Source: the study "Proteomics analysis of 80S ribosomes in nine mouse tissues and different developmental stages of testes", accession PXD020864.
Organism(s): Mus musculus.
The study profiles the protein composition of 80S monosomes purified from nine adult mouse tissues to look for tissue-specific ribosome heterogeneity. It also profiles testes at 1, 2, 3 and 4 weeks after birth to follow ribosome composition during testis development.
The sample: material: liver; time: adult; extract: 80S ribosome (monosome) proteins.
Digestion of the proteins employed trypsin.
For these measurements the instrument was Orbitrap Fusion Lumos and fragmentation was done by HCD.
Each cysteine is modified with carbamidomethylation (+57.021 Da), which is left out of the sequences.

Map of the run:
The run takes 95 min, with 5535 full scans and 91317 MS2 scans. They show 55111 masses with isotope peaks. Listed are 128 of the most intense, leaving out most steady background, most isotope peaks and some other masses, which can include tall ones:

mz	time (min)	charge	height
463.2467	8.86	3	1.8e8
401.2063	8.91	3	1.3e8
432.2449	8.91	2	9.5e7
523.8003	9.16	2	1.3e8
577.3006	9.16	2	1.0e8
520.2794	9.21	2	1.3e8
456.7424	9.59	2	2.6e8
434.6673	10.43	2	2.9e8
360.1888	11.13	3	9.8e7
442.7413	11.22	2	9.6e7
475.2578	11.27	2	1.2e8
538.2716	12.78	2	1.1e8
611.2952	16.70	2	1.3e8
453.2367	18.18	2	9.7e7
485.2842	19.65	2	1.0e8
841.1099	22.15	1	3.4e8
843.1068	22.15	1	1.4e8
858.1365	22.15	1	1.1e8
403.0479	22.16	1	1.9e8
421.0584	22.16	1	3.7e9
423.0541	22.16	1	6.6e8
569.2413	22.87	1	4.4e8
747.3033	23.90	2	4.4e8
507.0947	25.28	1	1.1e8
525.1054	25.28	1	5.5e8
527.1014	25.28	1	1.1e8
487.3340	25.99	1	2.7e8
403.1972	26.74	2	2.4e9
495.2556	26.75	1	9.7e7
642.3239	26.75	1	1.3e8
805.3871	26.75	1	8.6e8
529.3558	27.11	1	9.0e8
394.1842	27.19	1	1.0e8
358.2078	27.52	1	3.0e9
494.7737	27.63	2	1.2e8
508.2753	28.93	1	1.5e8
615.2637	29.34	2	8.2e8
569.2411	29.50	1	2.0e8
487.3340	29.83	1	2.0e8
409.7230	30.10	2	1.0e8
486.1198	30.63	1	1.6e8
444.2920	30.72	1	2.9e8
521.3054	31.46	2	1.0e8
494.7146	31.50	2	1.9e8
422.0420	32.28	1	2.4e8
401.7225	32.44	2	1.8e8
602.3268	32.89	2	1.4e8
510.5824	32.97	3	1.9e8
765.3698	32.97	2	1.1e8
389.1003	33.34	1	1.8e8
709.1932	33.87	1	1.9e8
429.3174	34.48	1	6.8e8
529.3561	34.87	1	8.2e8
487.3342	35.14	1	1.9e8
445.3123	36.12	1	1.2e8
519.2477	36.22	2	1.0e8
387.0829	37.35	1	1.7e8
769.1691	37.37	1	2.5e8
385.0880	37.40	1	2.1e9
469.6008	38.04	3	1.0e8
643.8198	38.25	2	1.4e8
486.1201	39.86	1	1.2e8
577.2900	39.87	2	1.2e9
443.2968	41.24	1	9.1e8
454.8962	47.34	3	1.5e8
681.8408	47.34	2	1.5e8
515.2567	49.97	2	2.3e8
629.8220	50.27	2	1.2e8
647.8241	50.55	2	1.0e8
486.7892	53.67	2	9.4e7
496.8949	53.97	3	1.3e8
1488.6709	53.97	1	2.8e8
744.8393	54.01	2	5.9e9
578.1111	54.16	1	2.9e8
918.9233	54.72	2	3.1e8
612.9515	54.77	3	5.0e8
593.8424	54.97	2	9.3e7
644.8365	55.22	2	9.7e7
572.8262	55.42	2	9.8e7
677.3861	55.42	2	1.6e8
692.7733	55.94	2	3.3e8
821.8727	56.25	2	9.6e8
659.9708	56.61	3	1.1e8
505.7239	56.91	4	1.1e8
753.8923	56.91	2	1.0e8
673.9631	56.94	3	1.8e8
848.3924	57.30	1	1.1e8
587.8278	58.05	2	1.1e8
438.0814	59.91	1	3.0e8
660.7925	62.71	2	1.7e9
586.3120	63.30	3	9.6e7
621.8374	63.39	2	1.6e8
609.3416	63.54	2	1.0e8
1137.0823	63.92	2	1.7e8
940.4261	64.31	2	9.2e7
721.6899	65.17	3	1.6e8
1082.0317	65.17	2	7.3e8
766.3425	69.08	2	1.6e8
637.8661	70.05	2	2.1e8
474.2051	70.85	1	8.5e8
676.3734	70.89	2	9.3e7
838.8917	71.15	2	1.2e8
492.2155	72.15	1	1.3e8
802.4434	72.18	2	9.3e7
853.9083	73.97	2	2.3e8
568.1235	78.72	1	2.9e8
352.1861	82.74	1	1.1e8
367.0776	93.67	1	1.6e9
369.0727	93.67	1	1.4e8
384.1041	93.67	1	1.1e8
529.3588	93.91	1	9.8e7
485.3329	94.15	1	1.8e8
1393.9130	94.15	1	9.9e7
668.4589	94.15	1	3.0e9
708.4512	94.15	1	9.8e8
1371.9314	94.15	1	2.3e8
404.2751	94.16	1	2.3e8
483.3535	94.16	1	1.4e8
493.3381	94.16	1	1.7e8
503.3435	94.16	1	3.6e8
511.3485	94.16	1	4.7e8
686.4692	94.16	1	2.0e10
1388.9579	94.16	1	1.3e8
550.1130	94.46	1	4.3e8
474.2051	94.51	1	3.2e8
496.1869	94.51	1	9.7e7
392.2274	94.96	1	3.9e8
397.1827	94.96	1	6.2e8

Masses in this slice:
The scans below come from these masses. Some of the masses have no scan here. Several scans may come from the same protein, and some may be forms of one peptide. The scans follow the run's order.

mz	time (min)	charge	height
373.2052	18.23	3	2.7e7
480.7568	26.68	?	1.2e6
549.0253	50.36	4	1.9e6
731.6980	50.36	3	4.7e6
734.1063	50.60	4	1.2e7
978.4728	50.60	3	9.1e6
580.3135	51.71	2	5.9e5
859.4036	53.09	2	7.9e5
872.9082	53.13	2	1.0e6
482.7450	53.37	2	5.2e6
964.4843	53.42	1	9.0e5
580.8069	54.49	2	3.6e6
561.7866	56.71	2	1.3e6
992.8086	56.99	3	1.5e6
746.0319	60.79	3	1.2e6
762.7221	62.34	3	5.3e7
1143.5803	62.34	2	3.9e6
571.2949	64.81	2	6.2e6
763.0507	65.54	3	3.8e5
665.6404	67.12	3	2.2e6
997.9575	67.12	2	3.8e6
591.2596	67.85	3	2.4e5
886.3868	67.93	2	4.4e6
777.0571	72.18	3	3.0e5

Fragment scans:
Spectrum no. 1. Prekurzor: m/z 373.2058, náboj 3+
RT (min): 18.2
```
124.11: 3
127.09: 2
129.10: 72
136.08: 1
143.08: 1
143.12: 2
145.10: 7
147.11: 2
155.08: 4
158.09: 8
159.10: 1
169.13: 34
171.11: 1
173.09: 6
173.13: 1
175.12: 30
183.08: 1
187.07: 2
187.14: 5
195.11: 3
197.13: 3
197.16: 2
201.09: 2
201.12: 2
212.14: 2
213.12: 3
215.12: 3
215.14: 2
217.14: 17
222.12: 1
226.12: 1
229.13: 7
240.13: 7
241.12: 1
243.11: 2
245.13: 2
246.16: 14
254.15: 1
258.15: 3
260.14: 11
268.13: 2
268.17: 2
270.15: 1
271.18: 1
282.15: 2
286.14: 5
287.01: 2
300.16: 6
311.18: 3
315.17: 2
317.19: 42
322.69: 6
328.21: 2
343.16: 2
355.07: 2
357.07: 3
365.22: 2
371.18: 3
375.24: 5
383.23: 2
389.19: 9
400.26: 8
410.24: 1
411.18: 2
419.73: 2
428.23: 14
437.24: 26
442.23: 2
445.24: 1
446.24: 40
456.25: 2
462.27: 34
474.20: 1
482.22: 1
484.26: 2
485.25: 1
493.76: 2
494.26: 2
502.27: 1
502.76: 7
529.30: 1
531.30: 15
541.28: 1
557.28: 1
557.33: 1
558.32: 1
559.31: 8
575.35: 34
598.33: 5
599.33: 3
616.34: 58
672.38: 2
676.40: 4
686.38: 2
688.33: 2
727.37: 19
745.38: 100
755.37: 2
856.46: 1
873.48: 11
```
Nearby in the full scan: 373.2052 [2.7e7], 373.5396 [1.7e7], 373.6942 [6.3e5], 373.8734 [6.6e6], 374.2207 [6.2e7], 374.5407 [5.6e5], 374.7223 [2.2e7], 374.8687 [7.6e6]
Match: LMKEGLEAAR (prob. 99%)
Annotated peaks: 175.12 -> y1; 246.16 -> y2; 317.19 -> y3; 159.10 -> y3++; 446.24 -> y4; 616.34 -> y6; 745.38 -> y7; 873.48 -> y8; 437.24 -> y8++; 502.76 -> y9++; 245.13 -> b2; 502.27 -> b4; 672.38 -> b6; 158.09 -> y1-NH3; 229.13 -> y2-NH3; 428.23 -> y4-H2O; 598.33 -> y6-H2O; 300.16 -> y6-NH3++; 727.37 -> y7-H2O; 856.46 -> y8-NH3; 493.76 -> y9-H2O++; 484.26 -> b4-H2O; 541.28 -> b5-H2O; 217.14 -> a2; 143.08 -> int(AA); 143.12 -> int(GL-CO); 171.11 -> int(GL); 173.09 -> int(EA-CO); 183.08 -> int(EA-H2O); 187.07 -> int(EG); 201.09 -> int(EA); 240.13 -> int(KE-H2O); 258.15 -> int(KE); 260.14 -> int(MK); 315.17 -> int(KEG); 371.18 -> int(MKE-H2O); 389.19 -> int(MKE); 494.26 -> y9-H2O++ isotope

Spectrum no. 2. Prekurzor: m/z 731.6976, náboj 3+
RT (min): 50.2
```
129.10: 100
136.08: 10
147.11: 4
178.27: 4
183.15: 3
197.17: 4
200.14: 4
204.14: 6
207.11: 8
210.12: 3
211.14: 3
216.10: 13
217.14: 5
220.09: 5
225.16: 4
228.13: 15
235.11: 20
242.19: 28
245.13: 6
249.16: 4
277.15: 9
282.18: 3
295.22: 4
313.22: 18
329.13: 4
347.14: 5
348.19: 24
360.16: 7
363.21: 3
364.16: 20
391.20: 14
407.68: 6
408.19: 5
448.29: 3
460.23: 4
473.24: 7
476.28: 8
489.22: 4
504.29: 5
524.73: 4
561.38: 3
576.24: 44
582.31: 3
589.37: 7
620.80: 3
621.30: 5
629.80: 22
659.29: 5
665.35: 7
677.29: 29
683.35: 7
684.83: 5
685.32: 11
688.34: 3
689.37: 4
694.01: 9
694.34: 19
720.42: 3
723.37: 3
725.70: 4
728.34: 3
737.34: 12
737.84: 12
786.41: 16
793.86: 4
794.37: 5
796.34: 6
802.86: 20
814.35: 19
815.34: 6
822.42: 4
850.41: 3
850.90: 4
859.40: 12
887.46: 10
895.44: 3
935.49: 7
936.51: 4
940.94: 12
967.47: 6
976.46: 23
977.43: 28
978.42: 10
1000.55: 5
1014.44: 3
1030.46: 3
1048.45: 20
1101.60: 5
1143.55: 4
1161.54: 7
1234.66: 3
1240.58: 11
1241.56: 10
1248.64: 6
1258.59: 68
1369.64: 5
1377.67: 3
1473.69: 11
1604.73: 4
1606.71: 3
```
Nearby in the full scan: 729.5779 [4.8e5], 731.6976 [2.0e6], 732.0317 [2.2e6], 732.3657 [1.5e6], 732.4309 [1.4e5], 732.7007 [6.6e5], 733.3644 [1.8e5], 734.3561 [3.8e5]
Match: LKAYLMSQPLAYHTPDCGK (prob. 99%)
Annotated peaks: 147.11 -> y1; 204.14 -> y2; 364.16 -> y3; 576.24 -> y5; 677.29 -> y6; 814.35 -> y7; 407.68 -> y7++; 977.43 -> y8; 489.22 -> y8++; 1048.45 -> y9; 524.73 -> y9++; 1161.54 -> y10; 1258.59 -> y11; 629.80 -> y11++; 1473.69 -> y13; 737.34 -> y13++; 1604.73 -> y14; 802.86 -> y14++; 859.40 -> y15++; 940.94 -> y16++; 976.46 -> y17++; 694.01 -> y18+++; 242.19 -> b2; 313.22 -> b3; 476.28 -> b4; 589.37 -> b5; 720.42 -> b6; 935.49 -> b8; 129.10 -> y1-H2O; 347.14 -> y3-NH3; 659.29 -> y6-H2O; 796.34 -> y7-H2O; 1240.58 -> y11-H2O; 1241.56 -> y11-NH3; 620.80 -> y11-H2O++; 1369.64 -> y12-NH3; 684.83 -> y12-H2O++; 685.32 -> y12-NH3++; 728.34 -> y13-H2O++; 793.86 -> y14-H2O++; 850.41 -> y15-H2O++; 850.90 -> y15-NH3++; 225.16 -> b2-NH3; 295.22 -> b3-H2O; 448.29 -> a4; 561.38 -> a5; 725.70 -> p-H2O+++; 183.15 -> int(PL-CO); 200.14 -> int(KA); 207.11 -> int(AY-CO); 211.14 -> int(PL); 216.10 -> int(SQ); 217.14 -> int(LM-CO); 235.11 -> int(AY); 245.13 -> int(LM); 249.16 -> int(YL-CO); 277.15 -> int(YL); 282.18 -> int(PLA); 348.19 -> int(AYL); 582.31 -> int(PLAYH); 683.35 -> int(PLAYHT); 136.08 -> immonium Y; 621.30 -> y11-H2O++ isotope; 694.34 -> y18+++ isotope; 737.84 -> y13++ isotope; 794.37 -> y14-H2O++ isotope

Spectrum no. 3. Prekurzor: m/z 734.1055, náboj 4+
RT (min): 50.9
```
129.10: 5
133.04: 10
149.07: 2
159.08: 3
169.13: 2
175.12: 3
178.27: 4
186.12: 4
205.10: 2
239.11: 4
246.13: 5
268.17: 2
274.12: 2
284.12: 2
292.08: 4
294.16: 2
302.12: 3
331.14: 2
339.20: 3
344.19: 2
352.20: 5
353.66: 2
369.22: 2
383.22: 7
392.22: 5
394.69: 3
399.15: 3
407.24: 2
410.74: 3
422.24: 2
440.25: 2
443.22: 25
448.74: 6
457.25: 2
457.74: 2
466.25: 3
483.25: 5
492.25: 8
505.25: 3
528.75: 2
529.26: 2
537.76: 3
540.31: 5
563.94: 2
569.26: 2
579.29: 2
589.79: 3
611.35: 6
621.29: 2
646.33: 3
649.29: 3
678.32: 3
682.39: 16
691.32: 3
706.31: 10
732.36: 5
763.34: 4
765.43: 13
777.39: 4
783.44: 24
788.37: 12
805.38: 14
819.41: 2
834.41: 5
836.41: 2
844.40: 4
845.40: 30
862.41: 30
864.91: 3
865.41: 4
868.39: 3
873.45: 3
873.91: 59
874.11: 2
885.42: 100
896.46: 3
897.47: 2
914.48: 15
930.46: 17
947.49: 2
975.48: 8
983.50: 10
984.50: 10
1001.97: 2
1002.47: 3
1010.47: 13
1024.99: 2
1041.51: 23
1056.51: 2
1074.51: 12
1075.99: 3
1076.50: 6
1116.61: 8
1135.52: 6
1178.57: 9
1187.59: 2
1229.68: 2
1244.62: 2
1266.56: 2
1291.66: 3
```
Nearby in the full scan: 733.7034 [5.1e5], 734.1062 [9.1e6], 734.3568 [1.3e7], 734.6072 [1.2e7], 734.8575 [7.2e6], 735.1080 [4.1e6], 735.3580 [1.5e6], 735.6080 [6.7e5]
Match: ASGKPVAATMCIGPEGDLHGVPPGECAVR (prob. 99%)
Annotated peaks: 175.12 -> y1; 505.25 -> y4; 691.32 -> y6; 788.37 -> y7; 394.69 -> y7++; 885.42 -> y8; 443.22 -> y8++; 984.50 -> y9; 1041.51 -> y10; 1178.57 -> y11; 589.79 -> y11++; 1291.66 -> y12; 646.33 -> y12++; 732.36 -> y14++; 845.40 -> y16++; 563.94 -> y16+++; 873.91 -> y17++; 930.46 -> y18++; 1010.47 -> y19++; 1075.99 -> y20++; 159.08 -> b2; 344.19 -> b4; 540.31 -> b6; 611.35 -> b7; 682.39 -> b8; 783.44 -> b9; 392.22 -> b9++; 914.48 -> b10; 457.74 -> b10++; 1074.51 -> b11; 537.76 -> b11++; 1187.59 -> b12; 1244.62 -> b13; 1024.99 -> b21++; 868.39 -> y8-NH3; 864.91 -> y17-H2O++; 1001.97 -> y19-NH3++; 765.43 -> b9-H2O; 383.22 -> b9-H2O++; 448.74 -> b10-H2O++; 528.75 -> b11-H2O++; 186.12 -> int(GK); 246.13 -> int(CI-CO); 268.17 -> int(PVA); 274.12 -> int(CI); 284.12 -> int(GPE); 292.08 -> int(MC); 294.16 -> int(HGV); 331.14 -> int(CIG); 339.20 -> int(PVAA); 399.15 -> int(PEGD); 407.24 -> int(LHGV); 440.25 -> int(PVAAT); 133.04 -> immonium C(cam); 529.26 -> b11-H2O++ isotope; 865.41 -> y17-H2O++ isotope; 1002.47 -> y19-NH3++ isotope

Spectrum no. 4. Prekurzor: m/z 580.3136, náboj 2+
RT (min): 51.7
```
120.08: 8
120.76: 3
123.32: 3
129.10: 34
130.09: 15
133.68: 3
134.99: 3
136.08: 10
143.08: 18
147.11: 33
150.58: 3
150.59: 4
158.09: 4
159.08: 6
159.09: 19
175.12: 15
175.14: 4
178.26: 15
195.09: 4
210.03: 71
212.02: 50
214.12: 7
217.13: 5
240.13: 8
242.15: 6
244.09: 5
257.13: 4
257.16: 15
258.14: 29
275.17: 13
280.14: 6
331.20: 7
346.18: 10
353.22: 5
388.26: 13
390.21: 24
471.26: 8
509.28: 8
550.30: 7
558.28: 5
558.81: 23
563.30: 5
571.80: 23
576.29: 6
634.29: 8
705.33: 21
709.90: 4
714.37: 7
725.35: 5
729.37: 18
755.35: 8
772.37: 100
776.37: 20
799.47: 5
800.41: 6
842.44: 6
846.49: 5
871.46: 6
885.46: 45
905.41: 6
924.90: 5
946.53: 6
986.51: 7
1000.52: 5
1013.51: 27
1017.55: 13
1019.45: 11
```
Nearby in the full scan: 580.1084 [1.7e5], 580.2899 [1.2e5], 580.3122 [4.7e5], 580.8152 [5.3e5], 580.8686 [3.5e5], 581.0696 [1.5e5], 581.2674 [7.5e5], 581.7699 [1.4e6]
Match: (+43.01)-VATRWDIQK (prob. 85%)
Annotated peaks: 147.11 -> y1; 275.17 -> y2; 388.26 -> y3; 1017.55 -> y8; 509.28 -> y8++; 143.08 -> b1; 214.12 -> b2; 471.26 -> b4; 772.37 -> b6; 885.46 -> b7; 1013.51 -> b8; 129.10 -> y1-H2O; 130.09 -> y1-NH3; 257.16 -> y2-H2O; 258.14 -> y2-NH3; 1000.52 -> y8-NH3; 755.35 -> b6-NH3; 571.80 -> p-NH3++; 242.15 -> int(IQ); 159.09 -> immonium W

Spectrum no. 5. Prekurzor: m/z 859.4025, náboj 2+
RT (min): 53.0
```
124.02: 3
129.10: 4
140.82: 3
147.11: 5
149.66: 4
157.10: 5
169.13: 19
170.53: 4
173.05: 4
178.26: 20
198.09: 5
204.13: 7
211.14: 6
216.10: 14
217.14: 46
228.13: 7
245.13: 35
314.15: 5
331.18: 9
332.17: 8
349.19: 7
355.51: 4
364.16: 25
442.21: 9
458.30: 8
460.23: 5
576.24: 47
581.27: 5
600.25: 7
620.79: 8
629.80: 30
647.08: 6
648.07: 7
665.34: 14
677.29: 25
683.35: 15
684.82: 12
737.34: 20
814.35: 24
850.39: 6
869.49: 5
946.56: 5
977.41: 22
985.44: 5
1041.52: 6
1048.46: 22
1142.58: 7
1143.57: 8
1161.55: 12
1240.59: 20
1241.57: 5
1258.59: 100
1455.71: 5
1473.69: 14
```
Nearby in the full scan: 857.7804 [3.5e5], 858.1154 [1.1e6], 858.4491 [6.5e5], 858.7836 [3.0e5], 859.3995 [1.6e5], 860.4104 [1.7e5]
Compared with scan 2, the neutral mass is about 475.28 Da lighter. Recurring here: scan 2's y7, y8, y9, y10, y11, y11++, y13 and y13++. Moved by the same mass: scan 2's b6 to 245.13 (b2 here).
Match: LMSQPLAYHTPDCGK (prob. 99%)
Annotated peaks: 147.11 -> y1; 204.13 -> y2; 364.16 -> y3; 576.24 -> y5; 677.29 -> y6; 814.35 -> y7; 977.41 -> y8; 1048.46 -> y9; 1161.55 -> y10; 581.27 -> y10++; 1258.59 -> y11; 629.80 -> y11++; 1473.69 -> y13; 737.34 -> y13++; 245.13 -> b2; 332.17 -> b3; 460.23 -> b4; 1041.52 -> b9; 1142.58 -> b10; 129.10 -> y1-H2O; 1240.59 -> y11-H2O; 1241.57 -> y11-NH3; 620.79 -> y11-H2O++; 684.82 -> y12-H2O++; 314.15 -> b3-H2O; 442.21 -> b4-H2O; 217.14 -> a2; 850.39 -> p-H2O++; 198.09 -> int(SQ-H2O); 211.14 -> int(PL); 216.10 -> int(SQ); 683.35 -> int(PLAYHT); 1143.57 -> b10 isotope

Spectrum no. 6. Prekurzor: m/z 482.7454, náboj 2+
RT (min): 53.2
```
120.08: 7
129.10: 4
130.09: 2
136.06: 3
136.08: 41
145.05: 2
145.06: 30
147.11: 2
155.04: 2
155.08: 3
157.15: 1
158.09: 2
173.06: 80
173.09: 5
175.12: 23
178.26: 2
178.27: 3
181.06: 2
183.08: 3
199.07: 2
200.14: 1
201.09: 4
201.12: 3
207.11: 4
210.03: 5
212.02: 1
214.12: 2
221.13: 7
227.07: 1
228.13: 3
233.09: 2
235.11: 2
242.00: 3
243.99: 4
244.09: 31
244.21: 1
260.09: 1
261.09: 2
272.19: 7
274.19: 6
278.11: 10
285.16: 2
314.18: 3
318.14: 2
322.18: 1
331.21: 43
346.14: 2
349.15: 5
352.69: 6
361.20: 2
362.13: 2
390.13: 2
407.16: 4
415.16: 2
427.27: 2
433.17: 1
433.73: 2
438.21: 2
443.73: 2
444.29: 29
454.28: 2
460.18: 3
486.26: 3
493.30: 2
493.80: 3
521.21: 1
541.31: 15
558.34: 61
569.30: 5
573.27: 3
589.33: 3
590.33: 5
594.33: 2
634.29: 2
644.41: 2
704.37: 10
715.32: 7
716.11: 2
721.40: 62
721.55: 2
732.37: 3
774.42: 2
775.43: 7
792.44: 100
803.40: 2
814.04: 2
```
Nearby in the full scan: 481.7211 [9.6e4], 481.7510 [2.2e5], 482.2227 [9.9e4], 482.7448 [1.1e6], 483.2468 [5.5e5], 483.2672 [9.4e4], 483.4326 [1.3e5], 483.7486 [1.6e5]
Match: (+43.01)-EAYNLGVR (prob. 90%)
Annotated peaks: 175.12 -> y1; 274.19 -> y2; 331.21 -> y3; 444.29 -> y4; 558.34 -> y5; 721.40 -> y6; 361.20 -> y6++; 792.44 -> y7; 173.06 -> b1; 244.09 -> b2; 407.16 -> b3; 634.29 -> b5; 158.09 -> y1-NH3; 314.18 -> y3-NH3; 427.27 -> y4-NH3; 541.31 -> y5-NH3; 704.37 -> y6-NH3; 352.69 -> y6-NH3++; 145.06 -> a1; 200.14 -> int(NL-CO); 207.11 -> int(AY-CO); 228.13 -> int(NL); 235.11 -> int(AY); 278.11 -> int(YN); 285.16 -> int(NLG); 349.15 -> int(AYN); 136.08 -> immonium Y

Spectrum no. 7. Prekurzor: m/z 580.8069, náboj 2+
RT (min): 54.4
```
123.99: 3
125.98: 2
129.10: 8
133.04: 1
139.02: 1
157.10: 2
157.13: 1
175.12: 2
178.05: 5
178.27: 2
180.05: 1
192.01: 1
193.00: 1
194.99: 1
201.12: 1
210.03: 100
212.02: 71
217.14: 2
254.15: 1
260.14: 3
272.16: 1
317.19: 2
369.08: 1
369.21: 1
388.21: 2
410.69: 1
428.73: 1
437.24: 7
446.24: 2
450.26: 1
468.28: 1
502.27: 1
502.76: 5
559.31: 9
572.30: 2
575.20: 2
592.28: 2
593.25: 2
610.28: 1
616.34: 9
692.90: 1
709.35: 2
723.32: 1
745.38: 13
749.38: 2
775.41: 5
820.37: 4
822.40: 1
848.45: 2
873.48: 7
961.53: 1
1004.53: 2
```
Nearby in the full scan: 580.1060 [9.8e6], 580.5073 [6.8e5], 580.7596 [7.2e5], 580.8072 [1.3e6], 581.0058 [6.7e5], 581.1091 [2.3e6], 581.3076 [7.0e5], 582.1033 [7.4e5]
Against scan 1, this peptide measures about 43.00 Da heavier. Shared peaks include that scan's y1, y3, y4, y6, y7, y8, y8++ and y9++.
Match: (+43.01)-LMKEGLEAAR (prob. 90%)
Annotated peaks: 175.12 -> y1; 317.19 -> y3; 446.24 -> y4; 616.34 -> y6; 745.38 -> y7; 873.48 -> y8; 437.24 -> y8++; 1004.53 -> y9; 502.76 -> y9++; 157.10 -> b1; 428.73 -> y8-NH3++; 129.10 -> a1; 260.14 -> a2; 572.30 -> p-NH3++

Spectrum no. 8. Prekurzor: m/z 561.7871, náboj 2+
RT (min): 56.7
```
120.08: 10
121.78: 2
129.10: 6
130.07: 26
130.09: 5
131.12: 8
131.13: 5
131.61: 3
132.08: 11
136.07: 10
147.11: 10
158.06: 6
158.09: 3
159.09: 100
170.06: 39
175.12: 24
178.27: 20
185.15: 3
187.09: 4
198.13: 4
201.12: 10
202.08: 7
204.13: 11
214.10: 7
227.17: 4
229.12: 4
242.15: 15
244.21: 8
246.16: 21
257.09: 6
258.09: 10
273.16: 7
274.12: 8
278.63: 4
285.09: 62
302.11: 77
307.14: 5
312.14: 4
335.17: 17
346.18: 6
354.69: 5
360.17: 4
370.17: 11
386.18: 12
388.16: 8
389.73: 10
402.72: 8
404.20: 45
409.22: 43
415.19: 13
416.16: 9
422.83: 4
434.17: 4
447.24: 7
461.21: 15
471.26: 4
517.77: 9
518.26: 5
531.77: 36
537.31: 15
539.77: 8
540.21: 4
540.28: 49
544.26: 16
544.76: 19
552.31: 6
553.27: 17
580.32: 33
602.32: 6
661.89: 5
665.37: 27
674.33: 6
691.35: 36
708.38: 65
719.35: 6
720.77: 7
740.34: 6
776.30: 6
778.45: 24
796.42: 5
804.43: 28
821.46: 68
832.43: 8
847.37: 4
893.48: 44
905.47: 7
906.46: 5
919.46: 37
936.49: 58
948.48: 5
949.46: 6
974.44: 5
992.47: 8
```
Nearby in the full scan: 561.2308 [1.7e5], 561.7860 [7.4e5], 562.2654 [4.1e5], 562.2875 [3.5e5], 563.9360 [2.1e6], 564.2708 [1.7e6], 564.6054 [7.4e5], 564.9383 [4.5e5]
Match: WDIQK(+43.01)YAR (prob. 90%)
Annotated peaks: 175.12 -> y1; 246.16 -> y2; 409.22 -> y3; 580.32 -> y4; 708.38 -> y5; 354.69 -> y5++; 821.46 -> y6; 936.49 -> y7; 302.11 -> b2; 415.19 -> b3; 158.09 -> y1-NH3; 691.35 -> y5-NH3; 346.18 -> y5-NH3++; 804.43 -> y6-NH3; 402.72 -> y6-NH3++; 919.46 -> y7-NH3; 274.12 -> a2; 553.27 -> p-NH3++; 201.12 -> int(DI-CO); 229.12 -> int(DI); 242.15 -> int(IQ); 335.17 -> int(K(+43.01)Y); 136.07 -> immonium Y; 159.09 -> immonium W

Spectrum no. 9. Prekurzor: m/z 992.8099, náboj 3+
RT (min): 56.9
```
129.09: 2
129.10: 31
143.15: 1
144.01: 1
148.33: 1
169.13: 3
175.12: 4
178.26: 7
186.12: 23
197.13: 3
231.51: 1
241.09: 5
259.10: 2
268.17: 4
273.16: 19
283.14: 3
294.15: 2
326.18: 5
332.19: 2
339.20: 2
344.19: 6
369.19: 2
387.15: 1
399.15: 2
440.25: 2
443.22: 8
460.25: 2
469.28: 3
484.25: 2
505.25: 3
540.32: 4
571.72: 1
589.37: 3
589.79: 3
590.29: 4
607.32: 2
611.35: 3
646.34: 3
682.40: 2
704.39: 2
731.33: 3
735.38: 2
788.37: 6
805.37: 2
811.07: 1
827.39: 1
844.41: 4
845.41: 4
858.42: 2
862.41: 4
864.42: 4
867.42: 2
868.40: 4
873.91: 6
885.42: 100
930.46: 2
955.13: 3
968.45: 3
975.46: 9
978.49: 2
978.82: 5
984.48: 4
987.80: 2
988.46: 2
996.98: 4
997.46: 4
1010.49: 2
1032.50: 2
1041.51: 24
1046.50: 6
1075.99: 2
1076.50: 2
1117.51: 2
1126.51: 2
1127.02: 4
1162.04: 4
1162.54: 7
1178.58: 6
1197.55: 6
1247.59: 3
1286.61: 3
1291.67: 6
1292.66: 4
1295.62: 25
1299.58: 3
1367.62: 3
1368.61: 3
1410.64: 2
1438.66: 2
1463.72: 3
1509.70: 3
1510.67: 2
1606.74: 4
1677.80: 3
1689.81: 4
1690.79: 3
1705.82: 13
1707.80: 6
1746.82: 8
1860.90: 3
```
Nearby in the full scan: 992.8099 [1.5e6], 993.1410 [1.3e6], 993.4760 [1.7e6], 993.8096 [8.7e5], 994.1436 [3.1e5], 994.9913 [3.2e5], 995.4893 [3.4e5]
Relative to scan 3, the neutral mass is about 43.01 Da heavier. Recurring here: scan 3's y11++, y12, y12++, y16++, y17++, y18++, y19++ and y20++. Moved by the same mass, divided by the ion's charge: that scan's b11 to 1117.51, b21++ to 1046.50.
Match: (+43.01)-ASGKPVAATMCIGPEGDLHGVPPGECAVR (prob. 80%)
Annotated peaks: 175.12 -> y1; 505.25 -> y4; 788.37 -> y7; 885.42 -> y8; 443.22 -> y8++; 984.48 -> y9; 1041.51 -> y10; 1178.58 -> y11; 589.79 -> y11++; 1291.67 -> y12; 646.34 -> y12++; 1463.72 -> y14; 1689.81 -> y16; 845.41 -> y16++; 1746.82 -> y17; 873.91 -> y17++; 930.46 -> y18++; 1010.49 -> y19++; 1075.99 -> y20++; 1126.51 -> y21++; 1162.04 -> y22++; 1197.55 -> y23++; 1295.62 -> y25++; 259.10 -> b3; 484.25 -> b5; 1117.51 -> b11; 968.45 -> b19++; 996.98 -> b20++; 1046.50 -> b21++; 867.42 -> y8-H2O; 868.40 -> y8-NH3; 1286.61 -> y25-H2O++; 241.09 -> b3-H2O; 369.19 -> b4-H2O; 988.46 -> b20-NH3++; 169.13 -> int(PV-CO); 186.12 -> int(GK); 197.13 -> int(PV); 268.17 -> int(PVA); 273.16 -> int(SGK); 294.15 -> int(HGV); 339.20 -> int(PVAA); 399.15 -> int(PEGD); 590.29 -> y11++ isotope; 1127.02 -> y21++ isotope; 1162.54 -> y22++ isotope

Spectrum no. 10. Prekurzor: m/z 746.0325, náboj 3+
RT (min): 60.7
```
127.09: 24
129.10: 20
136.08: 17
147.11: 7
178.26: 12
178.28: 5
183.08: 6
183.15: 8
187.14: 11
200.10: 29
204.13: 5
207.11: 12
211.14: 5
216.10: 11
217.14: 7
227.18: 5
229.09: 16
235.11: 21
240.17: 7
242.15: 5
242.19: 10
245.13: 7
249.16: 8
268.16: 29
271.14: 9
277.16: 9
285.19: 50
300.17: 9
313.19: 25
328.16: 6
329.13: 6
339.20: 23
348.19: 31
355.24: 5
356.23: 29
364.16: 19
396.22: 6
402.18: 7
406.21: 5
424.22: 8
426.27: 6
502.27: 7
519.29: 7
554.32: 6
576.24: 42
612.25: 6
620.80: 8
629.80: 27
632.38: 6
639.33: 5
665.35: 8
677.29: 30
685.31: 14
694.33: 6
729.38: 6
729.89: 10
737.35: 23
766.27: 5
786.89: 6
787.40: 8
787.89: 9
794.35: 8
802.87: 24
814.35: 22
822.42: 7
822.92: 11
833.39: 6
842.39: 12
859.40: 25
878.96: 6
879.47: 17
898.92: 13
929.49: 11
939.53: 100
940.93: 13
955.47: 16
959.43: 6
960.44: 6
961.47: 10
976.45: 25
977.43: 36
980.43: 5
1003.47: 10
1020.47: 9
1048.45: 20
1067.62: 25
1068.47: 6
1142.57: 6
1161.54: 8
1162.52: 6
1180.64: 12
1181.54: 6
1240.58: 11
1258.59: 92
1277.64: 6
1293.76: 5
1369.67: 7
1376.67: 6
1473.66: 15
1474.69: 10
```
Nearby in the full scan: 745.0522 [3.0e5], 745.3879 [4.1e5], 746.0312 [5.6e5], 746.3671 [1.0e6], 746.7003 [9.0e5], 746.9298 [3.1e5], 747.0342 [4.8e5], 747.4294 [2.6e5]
Against scan 2, the neutral mass is about 43.00 Da heavier. Recurring here: that scan's y10, y11, y11++, y13++, y14++, y15++, y16++ and y17++. Moved by the same mass: that scan's b2 to 285.19, b3 to 356.23, b4 to 519.29, b5 to 632.38.
Match: LK(+43.01)AYLMSQPLAYHTPDCGK (prob. 85%) / (+43.01)-LKAYLMSQPLAYHTPDCGK (prob. 5%)
These differ only in where the modification sits.
Annotated peaks (top candidate): 147.11 -> y1; 204.13 -> y2; 364.16 -> y3; 576.24 -> y5; 677.29 -> y6; 814.35 -> y7; 977.43 -> y8; 1048.45 -> y9; 1161.54 -> y10; 1258.59 -> y11; 629.80 -> y11++; 1473.66 -> y13; 737.35 -> y13++; 802.87 -> y14++; 859.40 -> y15++; 940.93 -> y16++; 976.45 -> y17++; 285.19 -> b2; 356.23 -> b3; 519.29 -> b4; 632.38 -> b5; 879.47 -> b15++; 129.10 -> y1-H2O; 1240.58 -> y11-H2O; 620.80 -> y11-H2O++; 685.31 -> y12-NH3++; 794.35 -> y14-NH3++; 268.16 -> b2-NH3; 339.20 -> b3-NH3; 502.27 -> b4-NH3; 961.47 -> b8-NH3; 822.42 -> b14-NH3++; 183.15 -> int(PL-CO); 207.11 -> int(AY-CO); 211.14 -> int(PL); 216.10 -> int(SQ); 217.14 -> int(LM-CO); 235.11 -> int(AY); 245.13 -> int(LM); 249.16 -> int(YL-CO); 277.16 -> int(YL); 348.19 -> int(AYL); 402.18 -> int(YHT); 406.21 -> int(K(+43.01)AY); 136.08 -> immonium Y; 822.92 -> b14-NH3++ isotope

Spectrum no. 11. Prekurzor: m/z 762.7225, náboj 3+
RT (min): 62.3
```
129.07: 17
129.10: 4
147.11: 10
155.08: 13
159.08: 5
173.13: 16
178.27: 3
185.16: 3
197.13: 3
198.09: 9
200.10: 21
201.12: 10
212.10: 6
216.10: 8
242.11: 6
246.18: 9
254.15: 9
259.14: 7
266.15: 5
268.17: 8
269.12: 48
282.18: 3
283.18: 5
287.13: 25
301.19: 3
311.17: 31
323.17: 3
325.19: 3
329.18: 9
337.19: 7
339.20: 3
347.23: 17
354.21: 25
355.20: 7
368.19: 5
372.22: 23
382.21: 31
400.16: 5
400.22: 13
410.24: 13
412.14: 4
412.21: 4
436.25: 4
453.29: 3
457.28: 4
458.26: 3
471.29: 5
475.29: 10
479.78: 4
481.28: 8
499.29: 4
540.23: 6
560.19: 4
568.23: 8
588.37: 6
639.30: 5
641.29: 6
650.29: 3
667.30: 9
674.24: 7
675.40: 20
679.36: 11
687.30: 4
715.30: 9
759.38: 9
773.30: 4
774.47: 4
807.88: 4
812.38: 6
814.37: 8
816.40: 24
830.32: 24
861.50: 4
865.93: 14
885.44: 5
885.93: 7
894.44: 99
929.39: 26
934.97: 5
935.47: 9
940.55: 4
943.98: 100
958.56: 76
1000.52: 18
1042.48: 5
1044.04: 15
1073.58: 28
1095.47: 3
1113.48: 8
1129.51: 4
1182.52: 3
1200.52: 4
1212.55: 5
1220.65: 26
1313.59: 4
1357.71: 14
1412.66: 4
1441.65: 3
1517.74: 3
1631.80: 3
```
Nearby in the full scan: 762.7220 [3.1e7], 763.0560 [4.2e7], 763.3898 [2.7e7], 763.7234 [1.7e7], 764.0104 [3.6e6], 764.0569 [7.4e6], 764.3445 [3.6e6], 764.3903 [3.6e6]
Match: AGASIVGVNCHFDPSVSLQTVK (prob. 99%)
Annotated peaks: 147.11 -> y1; 246.18 -> y2; 347.23 -> y3; 475.29 -> y4; 588.37 -> y5; 675.40 -> y6; 774.47 -> y7; 861.50 -> y8; 958.56 -> y9; 479.78 -> y9++; 1073.58 -> y10; 1220.65 -> y11; 1357.71 -> y12; 679.36 -> y12++; 1517.74 -> y13; 759.38 -> y13++; 1631.80 -> y14; 816.40 -> y14++; 865.93 -> y15++; 894.44 -> y16++; 943.98 -> y17++; 1000.52 -> y18++; 1044.04 -> y19++; 129.07 -> b2; 200.10 -> b3; 287.13 -> b4; 400.22 -> b5; 499.29 -> b6; 129.10 -> y1-H2O; 457.28 -> y4-H2O; 458.26 -> y4-NH3; 940.55 -> y9-H2O; 807.88 -> y14-NH3++; 885.44 -> y16-H2O++; 885.93 -> y16-NH3++; 934.97 -> y17-H2O++; 935.47 -> y17-NH3++; 269.12 -> b4-H2O; 382.21 -> b5-H2O; 481.28 -> b6-H2O; 259.14 -> a4; 372.22 -> a5; 471.29 -> a6; 159.08 -> int(AS); 173.13 -> int(SI-CO); 198.09 -> int(GAS-H2O); 201.12 -> int(SI); 216.10 -> int(GAS); 311.17 -> int(SLQ-H2O); 329.18 -> int(SLQ); 400.16 -> int(HFD); 412.14 -> int(NCH); 560.19 -> int(CHFD)

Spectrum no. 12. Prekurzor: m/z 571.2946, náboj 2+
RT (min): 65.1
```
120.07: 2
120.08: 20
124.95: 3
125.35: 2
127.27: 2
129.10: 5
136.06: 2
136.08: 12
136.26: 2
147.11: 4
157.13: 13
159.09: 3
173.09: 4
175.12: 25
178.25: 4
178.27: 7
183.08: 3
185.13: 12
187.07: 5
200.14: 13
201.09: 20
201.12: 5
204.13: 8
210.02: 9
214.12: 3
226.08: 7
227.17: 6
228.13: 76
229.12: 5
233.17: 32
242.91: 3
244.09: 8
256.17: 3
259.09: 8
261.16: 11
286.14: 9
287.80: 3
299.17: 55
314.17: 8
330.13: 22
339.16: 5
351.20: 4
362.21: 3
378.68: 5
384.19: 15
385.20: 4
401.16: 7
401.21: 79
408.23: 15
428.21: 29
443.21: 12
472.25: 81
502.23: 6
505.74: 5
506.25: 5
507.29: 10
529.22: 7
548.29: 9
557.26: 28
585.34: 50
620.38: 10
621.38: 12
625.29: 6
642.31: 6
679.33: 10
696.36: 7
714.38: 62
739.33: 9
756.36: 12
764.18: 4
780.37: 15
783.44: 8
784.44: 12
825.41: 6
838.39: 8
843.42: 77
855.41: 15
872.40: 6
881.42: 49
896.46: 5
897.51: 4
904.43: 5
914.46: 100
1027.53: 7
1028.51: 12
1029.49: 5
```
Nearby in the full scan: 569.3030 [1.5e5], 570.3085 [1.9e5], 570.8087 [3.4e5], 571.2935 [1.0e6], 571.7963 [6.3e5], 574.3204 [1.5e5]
Match: (+43.01)-AIAEELAPER (prob. 90%)
Annotated peaks: 175.12 -> y1; 401.21 -> y3; 472.25 -> y4; 585.34 -> y5; 714.38 -> y6; 843.42 -> y7; 914.46 -> y8; 1027.53 -> y9; 228.13 -> b2; 299.17 -> b3; 428.21 -> b4; 557.26 -> b5; 384.19 -> y3-NH3; 696.36 -> y6-H2O; 825.41 -> y7-H2O; 200.14 -> a2; 157.13 -> int(IA-CO); 173.09 -> int(AE-CO); 185.13 -> int(IA); 201.09 -> int(AE); 259.09 -> int(EE); 314.17 -> int(IAE); 330.13 -> int(AEE); 443.21 -> int(IAEE)

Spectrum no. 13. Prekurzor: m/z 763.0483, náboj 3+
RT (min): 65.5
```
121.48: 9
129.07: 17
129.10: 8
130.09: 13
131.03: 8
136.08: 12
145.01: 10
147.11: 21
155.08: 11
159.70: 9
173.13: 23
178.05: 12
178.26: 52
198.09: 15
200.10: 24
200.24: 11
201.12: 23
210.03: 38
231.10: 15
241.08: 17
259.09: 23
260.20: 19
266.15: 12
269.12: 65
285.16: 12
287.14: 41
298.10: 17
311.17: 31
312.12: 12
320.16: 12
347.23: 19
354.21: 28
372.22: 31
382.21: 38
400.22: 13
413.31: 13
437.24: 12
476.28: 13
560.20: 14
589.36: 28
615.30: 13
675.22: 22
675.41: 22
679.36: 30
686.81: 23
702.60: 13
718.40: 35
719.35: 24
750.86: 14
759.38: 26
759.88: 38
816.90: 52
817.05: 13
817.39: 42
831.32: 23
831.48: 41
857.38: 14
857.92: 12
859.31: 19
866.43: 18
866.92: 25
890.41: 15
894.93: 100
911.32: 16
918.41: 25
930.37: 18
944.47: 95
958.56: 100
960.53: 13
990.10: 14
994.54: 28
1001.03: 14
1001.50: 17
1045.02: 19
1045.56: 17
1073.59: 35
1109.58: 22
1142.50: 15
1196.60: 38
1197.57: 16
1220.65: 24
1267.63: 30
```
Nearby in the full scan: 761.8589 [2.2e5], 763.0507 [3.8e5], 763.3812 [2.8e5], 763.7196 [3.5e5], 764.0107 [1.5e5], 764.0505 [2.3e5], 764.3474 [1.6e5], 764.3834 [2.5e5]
Compared with scan 11, the neutral mass is about 0.98 Da heavier. Recurring here: that scan's y1, y3, y6, y9, y10, y11, y12++ and y13++. Moved by the same mass, divided by the ion's charge: scan 11's y14++ to 816.90, y15++ to 866.43, y16++ to 894.93, y17++ to 944.47, y18++ to 1001.03.
Match: AGASIVGVN(+0.98)CHFDPSVSLQTVK (prob. 99%)
Annotated peaks: 147.11 -> y1; 347.23 -> y3; 675.41 -> y6; 958.56 -> y9; 1073.59 -> y10; 1220.65 -> y11; 679.36 -> y12++; 759.38 -> y13++; 816.90 -> y14++; 866.43 -> y15++; 894.93 -> y16++; 944.47 -> y17++; 1001.03 -> y18++; 129.07 -> b2; 200.10 -> b3; 287.14 -> b4; 400.22 -> b5; 129.10 -> y1-H2O; 130.09 -> y1-NH3; 750.86 -> y13-NH3++; 857.92 -> y15-NH3++; 269.12 -> b4-H2O; 382.21 -> b5-H2O; 372.22 -> a5; 560.20 -> int(N(+0.98)CHF); 759.88 -> y13++ isotope

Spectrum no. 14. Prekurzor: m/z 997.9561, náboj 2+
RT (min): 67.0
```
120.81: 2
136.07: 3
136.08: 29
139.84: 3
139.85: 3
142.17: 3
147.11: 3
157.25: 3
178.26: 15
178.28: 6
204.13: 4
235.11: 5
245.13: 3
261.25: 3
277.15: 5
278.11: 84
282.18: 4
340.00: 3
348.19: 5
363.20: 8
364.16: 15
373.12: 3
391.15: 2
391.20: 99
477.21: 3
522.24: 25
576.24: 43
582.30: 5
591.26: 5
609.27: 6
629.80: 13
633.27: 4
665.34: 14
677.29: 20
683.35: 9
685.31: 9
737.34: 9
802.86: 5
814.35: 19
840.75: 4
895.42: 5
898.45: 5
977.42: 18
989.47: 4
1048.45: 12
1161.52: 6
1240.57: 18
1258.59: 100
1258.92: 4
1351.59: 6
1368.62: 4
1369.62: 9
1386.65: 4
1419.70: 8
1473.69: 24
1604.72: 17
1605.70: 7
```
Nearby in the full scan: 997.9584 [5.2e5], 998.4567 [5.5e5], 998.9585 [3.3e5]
Relative to scan 10, the neutral mass is about 241.18 Da lighter. Recurring here: scan 10's y7, y8, y9, y10, y11, y11++, y13 and y14++. Shifted by that mass: scan 10's b4 to 278.11 (b2 here), b5 to 391.20 (b3 here).
Match: (+43.01)-AYLMSQPLAYHTPDCGK (prob. 90%)
Annotated peaks: 147.11 -> y1; 204.13 -> y2; 364.16 -> y3; 576.24 -> y5; 677.29 -> y6; 814.35 -> y7; 977.42 -> y8; 1048.45 -> y9; 1161.52 -> y10; 1258.59 -> y11; 629.80 -> y11++; 1386.65 -> y12; 1473.69 -> y13; 1604.72 -> y14; 802.86 -> y14++; 278.11 -> b2; 391.20 -> b3; 522.24 -> b4; 609.27 -> b5; 1240.57 -> y11-H2O; 1368.62 -> y12-H2O; 1369.62 -> y12-NH3; 685.31 -> y12-NH3++; 591.26 -> b5-H2O; 363.20 -> a3; 235.11 -> int(AY); 245.13 -> int(LM); 277.15 -> int(YL); 282.18 -> int(PLA); 348.19 -> int(LAY); 582.30 -> int(PLAYH); 683.35 -> int(PLAYHT); 136.08 -> immonium Y

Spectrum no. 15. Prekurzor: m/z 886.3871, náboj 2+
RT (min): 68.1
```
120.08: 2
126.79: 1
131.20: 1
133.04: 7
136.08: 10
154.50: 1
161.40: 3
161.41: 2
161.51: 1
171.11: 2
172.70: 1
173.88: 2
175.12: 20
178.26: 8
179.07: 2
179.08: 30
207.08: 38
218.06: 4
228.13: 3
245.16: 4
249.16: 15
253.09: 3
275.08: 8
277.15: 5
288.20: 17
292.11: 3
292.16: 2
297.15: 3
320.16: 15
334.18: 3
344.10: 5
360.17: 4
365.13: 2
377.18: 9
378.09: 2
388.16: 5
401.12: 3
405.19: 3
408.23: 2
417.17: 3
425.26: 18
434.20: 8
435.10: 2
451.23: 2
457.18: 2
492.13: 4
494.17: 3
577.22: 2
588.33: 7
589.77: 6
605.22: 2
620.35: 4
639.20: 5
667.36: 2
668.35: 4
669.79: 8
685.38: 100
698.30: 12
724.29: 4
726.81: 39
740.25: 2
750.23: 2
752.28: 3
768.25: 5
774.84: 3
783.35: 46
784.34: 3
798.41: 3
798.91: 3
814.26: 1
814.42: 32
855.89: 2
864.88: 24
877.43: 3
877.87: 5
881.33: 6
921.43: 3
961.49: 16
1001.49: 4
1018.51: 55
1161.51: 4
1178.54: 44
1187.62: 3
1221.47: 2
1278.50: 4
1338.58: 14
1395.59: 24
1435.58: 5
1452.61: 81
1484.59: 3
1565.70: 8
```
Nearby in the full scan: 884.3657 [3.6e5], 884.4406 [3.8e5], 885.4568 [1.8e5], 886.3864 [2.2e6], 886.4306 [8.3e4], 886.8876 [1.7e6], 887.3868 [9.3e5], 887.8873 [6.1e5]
Match: (+43.01)-YIGGCCGFEPYHIR (prob. 85%)
Annotated peaks: 175.12 -> y1; 288.20 -> y2; 425.26 -> y3; 588.33 -> y4; 685.38 -> y5; 814.42 -> y6; 961.49 -> y7; 1018.51 -> y8; 1178.54 -> y9; 589.77 -> y9++; 1338.58 -> y10; 669.79 -> y10++; 1395.59 -> y11; 698.30 -> y11++; 1452.61 -> y12; 726.81 -> y12++; 1565.70 -> y13; 783.35 -> y13++; 207.08 -> b1; 320.16 -> b2; 377.18 -> b3; 434.20 -> b4; 408.23 -> y3-NH3; 668.35 -> y5-NH3; 1001.49 -> y8-NH3; 1161.51 -> y9-NH3; 1435.58 -> y12-NH3; 774.84 -> y13-NH3++; 179.08 -> a1; 292.16 -> a2; 877.87 -> p-NH3++; 171.11 -> int(IG); 218.06 -> int(GC); 228.13 -> int(IGG); 275.08 -> int(GGC); 365.13 -> int(CGF); 378.09 -> int(GCC); 388.16 -> int(IGGC); 494.17 -> int(CGFE); 120.08 -> immonium F; 133.04 -> immonium C(cam); 136.08 -> immonium Y

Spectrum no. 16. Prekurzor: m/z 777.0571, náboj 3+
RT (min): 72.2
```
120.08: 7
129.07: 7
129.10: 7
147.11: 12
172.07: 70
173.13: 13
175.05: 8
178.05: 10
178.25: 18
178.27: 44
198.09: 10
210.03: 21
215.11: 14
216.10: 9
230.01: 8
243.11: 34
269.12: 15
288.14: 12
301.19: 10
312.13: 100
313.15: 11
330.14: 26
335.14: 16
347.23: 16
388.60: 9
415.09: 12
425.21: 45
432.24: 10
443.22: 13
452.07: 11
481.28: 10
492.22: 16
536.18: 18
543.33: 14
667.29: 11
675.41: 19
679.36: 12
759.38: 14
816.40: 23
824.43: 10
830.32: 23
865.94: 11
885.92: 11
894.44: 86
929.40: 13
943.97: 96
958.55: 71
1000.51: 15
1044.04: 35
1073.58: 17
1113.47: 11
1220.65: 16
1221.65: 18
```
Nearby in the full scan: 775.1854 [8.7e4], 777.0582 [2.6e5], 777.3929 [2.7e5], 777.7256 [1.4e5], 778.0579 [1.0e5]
Compared with scan 11, the neutral mass is about 43.00 Da heavier. The peaks in common include that scan's y12++, y13++, y14++, y15++, y16++, y17++, y18++ and y19++. Shifted by that mass: scan 11's b2 to 172.07, b3 to 243.11, b4 to 330.14, b5 to 443.22.
Match: (+43.01)-AGASIVGVNCHFDPSVSLQTVK (prob. 85%)
Annotated peaks: 147.11 -> y1; 347.23 -> y3; 675.41 -> y6; 958.55 -> y9; 1073.58 -> y10; 1220.65 -> y11; 679.36 -> y12++; 759.38 -> y13++; 816.40 -> y14++; 865.94 -> y15++; 894.44 -> y16++; 943.97 -> y17++; 1000.51 -> y18++; 1044.04 -> y19++; 172.07 -> b2; 243.11 -> b3; 330.14 -> b4; 443.22 -> b5; 129.10 -> y1-H2O; 885.92 -> y16-NH3++; 312.13 -> b4-H2O; 425.21 -> b5-H2O; 215.11 -> a3; 129.07 -> int(GA); 198.09 -> int(GAS-H2O); 216.10 -> int(GAS); 120.08 -> immonium F; 1221.65 -> y11 isotope

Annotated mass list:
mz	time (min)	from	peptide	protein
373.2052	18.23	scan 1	LMKEGLEAAR	Bhmt
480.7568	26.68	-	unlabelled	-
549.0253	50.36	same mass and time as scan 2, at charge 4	LKAYLMSQPLAYHTPDCGK	Bhmt
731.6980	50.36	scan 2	LKAYLMSQPLAYHTPDCGK	Bhmt
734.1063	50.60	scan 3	ASGKPVAATMCIGPEGDLHGVPPGECAVR	Bhmt
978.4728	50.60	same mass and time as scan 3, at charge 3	ASGKPVAATMCIGPEGDLHGVPPGECAVR	Bhmt
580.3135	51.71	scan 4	(+43.01)-VATRWDIQK	Bhmt (or a close relative)
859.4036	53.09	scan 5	LMSQPLAYHTPDCGK	Bhmt
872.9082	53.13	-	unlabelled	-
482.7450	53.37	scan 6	(+43.01)-EAYNLGVR	Bhmt
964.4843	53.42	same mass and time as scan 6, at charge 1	(+43.01)-EAYNLGVR	Bhmt
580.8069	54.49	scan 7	(+43.01)-LMKEGLEAAR	Bhmt
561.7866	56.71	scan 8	WDIQK(+43.01)YAR	Bhmt (or a close relative)
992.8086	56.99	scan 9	(+43.01)-ASGKPVAATMCIGPEGDLHGVPPGECAVR (uncertain)	Bhmt, if the peptide is right
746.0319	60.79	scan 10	LK(+43.01)AYLMSQPLAYHTPDCGK (site uncertain)	Bhmt
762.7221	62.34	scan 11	AGASIVGVNCHFDPSVSLQTVK	Bhmt
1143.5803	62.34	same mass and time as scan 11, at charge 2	AGASIVGVNCHFDPSVSLQTVK	Bhmt
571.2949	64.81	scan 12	(+43.01)-AIAEELAPER	Bhmt (or a close relative)
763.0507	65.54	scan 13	AGASIVGVN(+0.98)CHFDPSVSLQTVK	Bhmt
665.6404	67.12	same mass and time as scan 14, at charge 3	(+43.01)-AYLMSQPLAYHTPDCGK	Bhmt
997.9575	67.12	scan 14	(+43.01)-AYLMSQPLAYHTPDCGK	Bhmt
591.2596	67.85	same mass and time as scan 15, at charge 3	(+43.01)-YIGGCCGFEPYHIR	Bhmt (or a close relative)
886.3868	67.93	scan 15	(+43.01)-YIGGCCGFEPYHIR	Bhmt (or a close relative)
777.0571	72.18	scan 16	(+43.01)-AGASIVGVNCHFDPSVSLQTVK	Bhmt

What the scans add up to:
- Scans 1, 2, 3, 4, 5, 6, 7, 8, 10, 11, 12, 13, 14, 15 and 16: 11 peptides of Betaine--homocysteine S-methyltransferase 1 (Bhmt, O35490). These scans cover residues 176-204, 208-258 and 275-318 of its 407 residues. 4 of the peptides could also come from a close relative. Scan 9 may belong here too.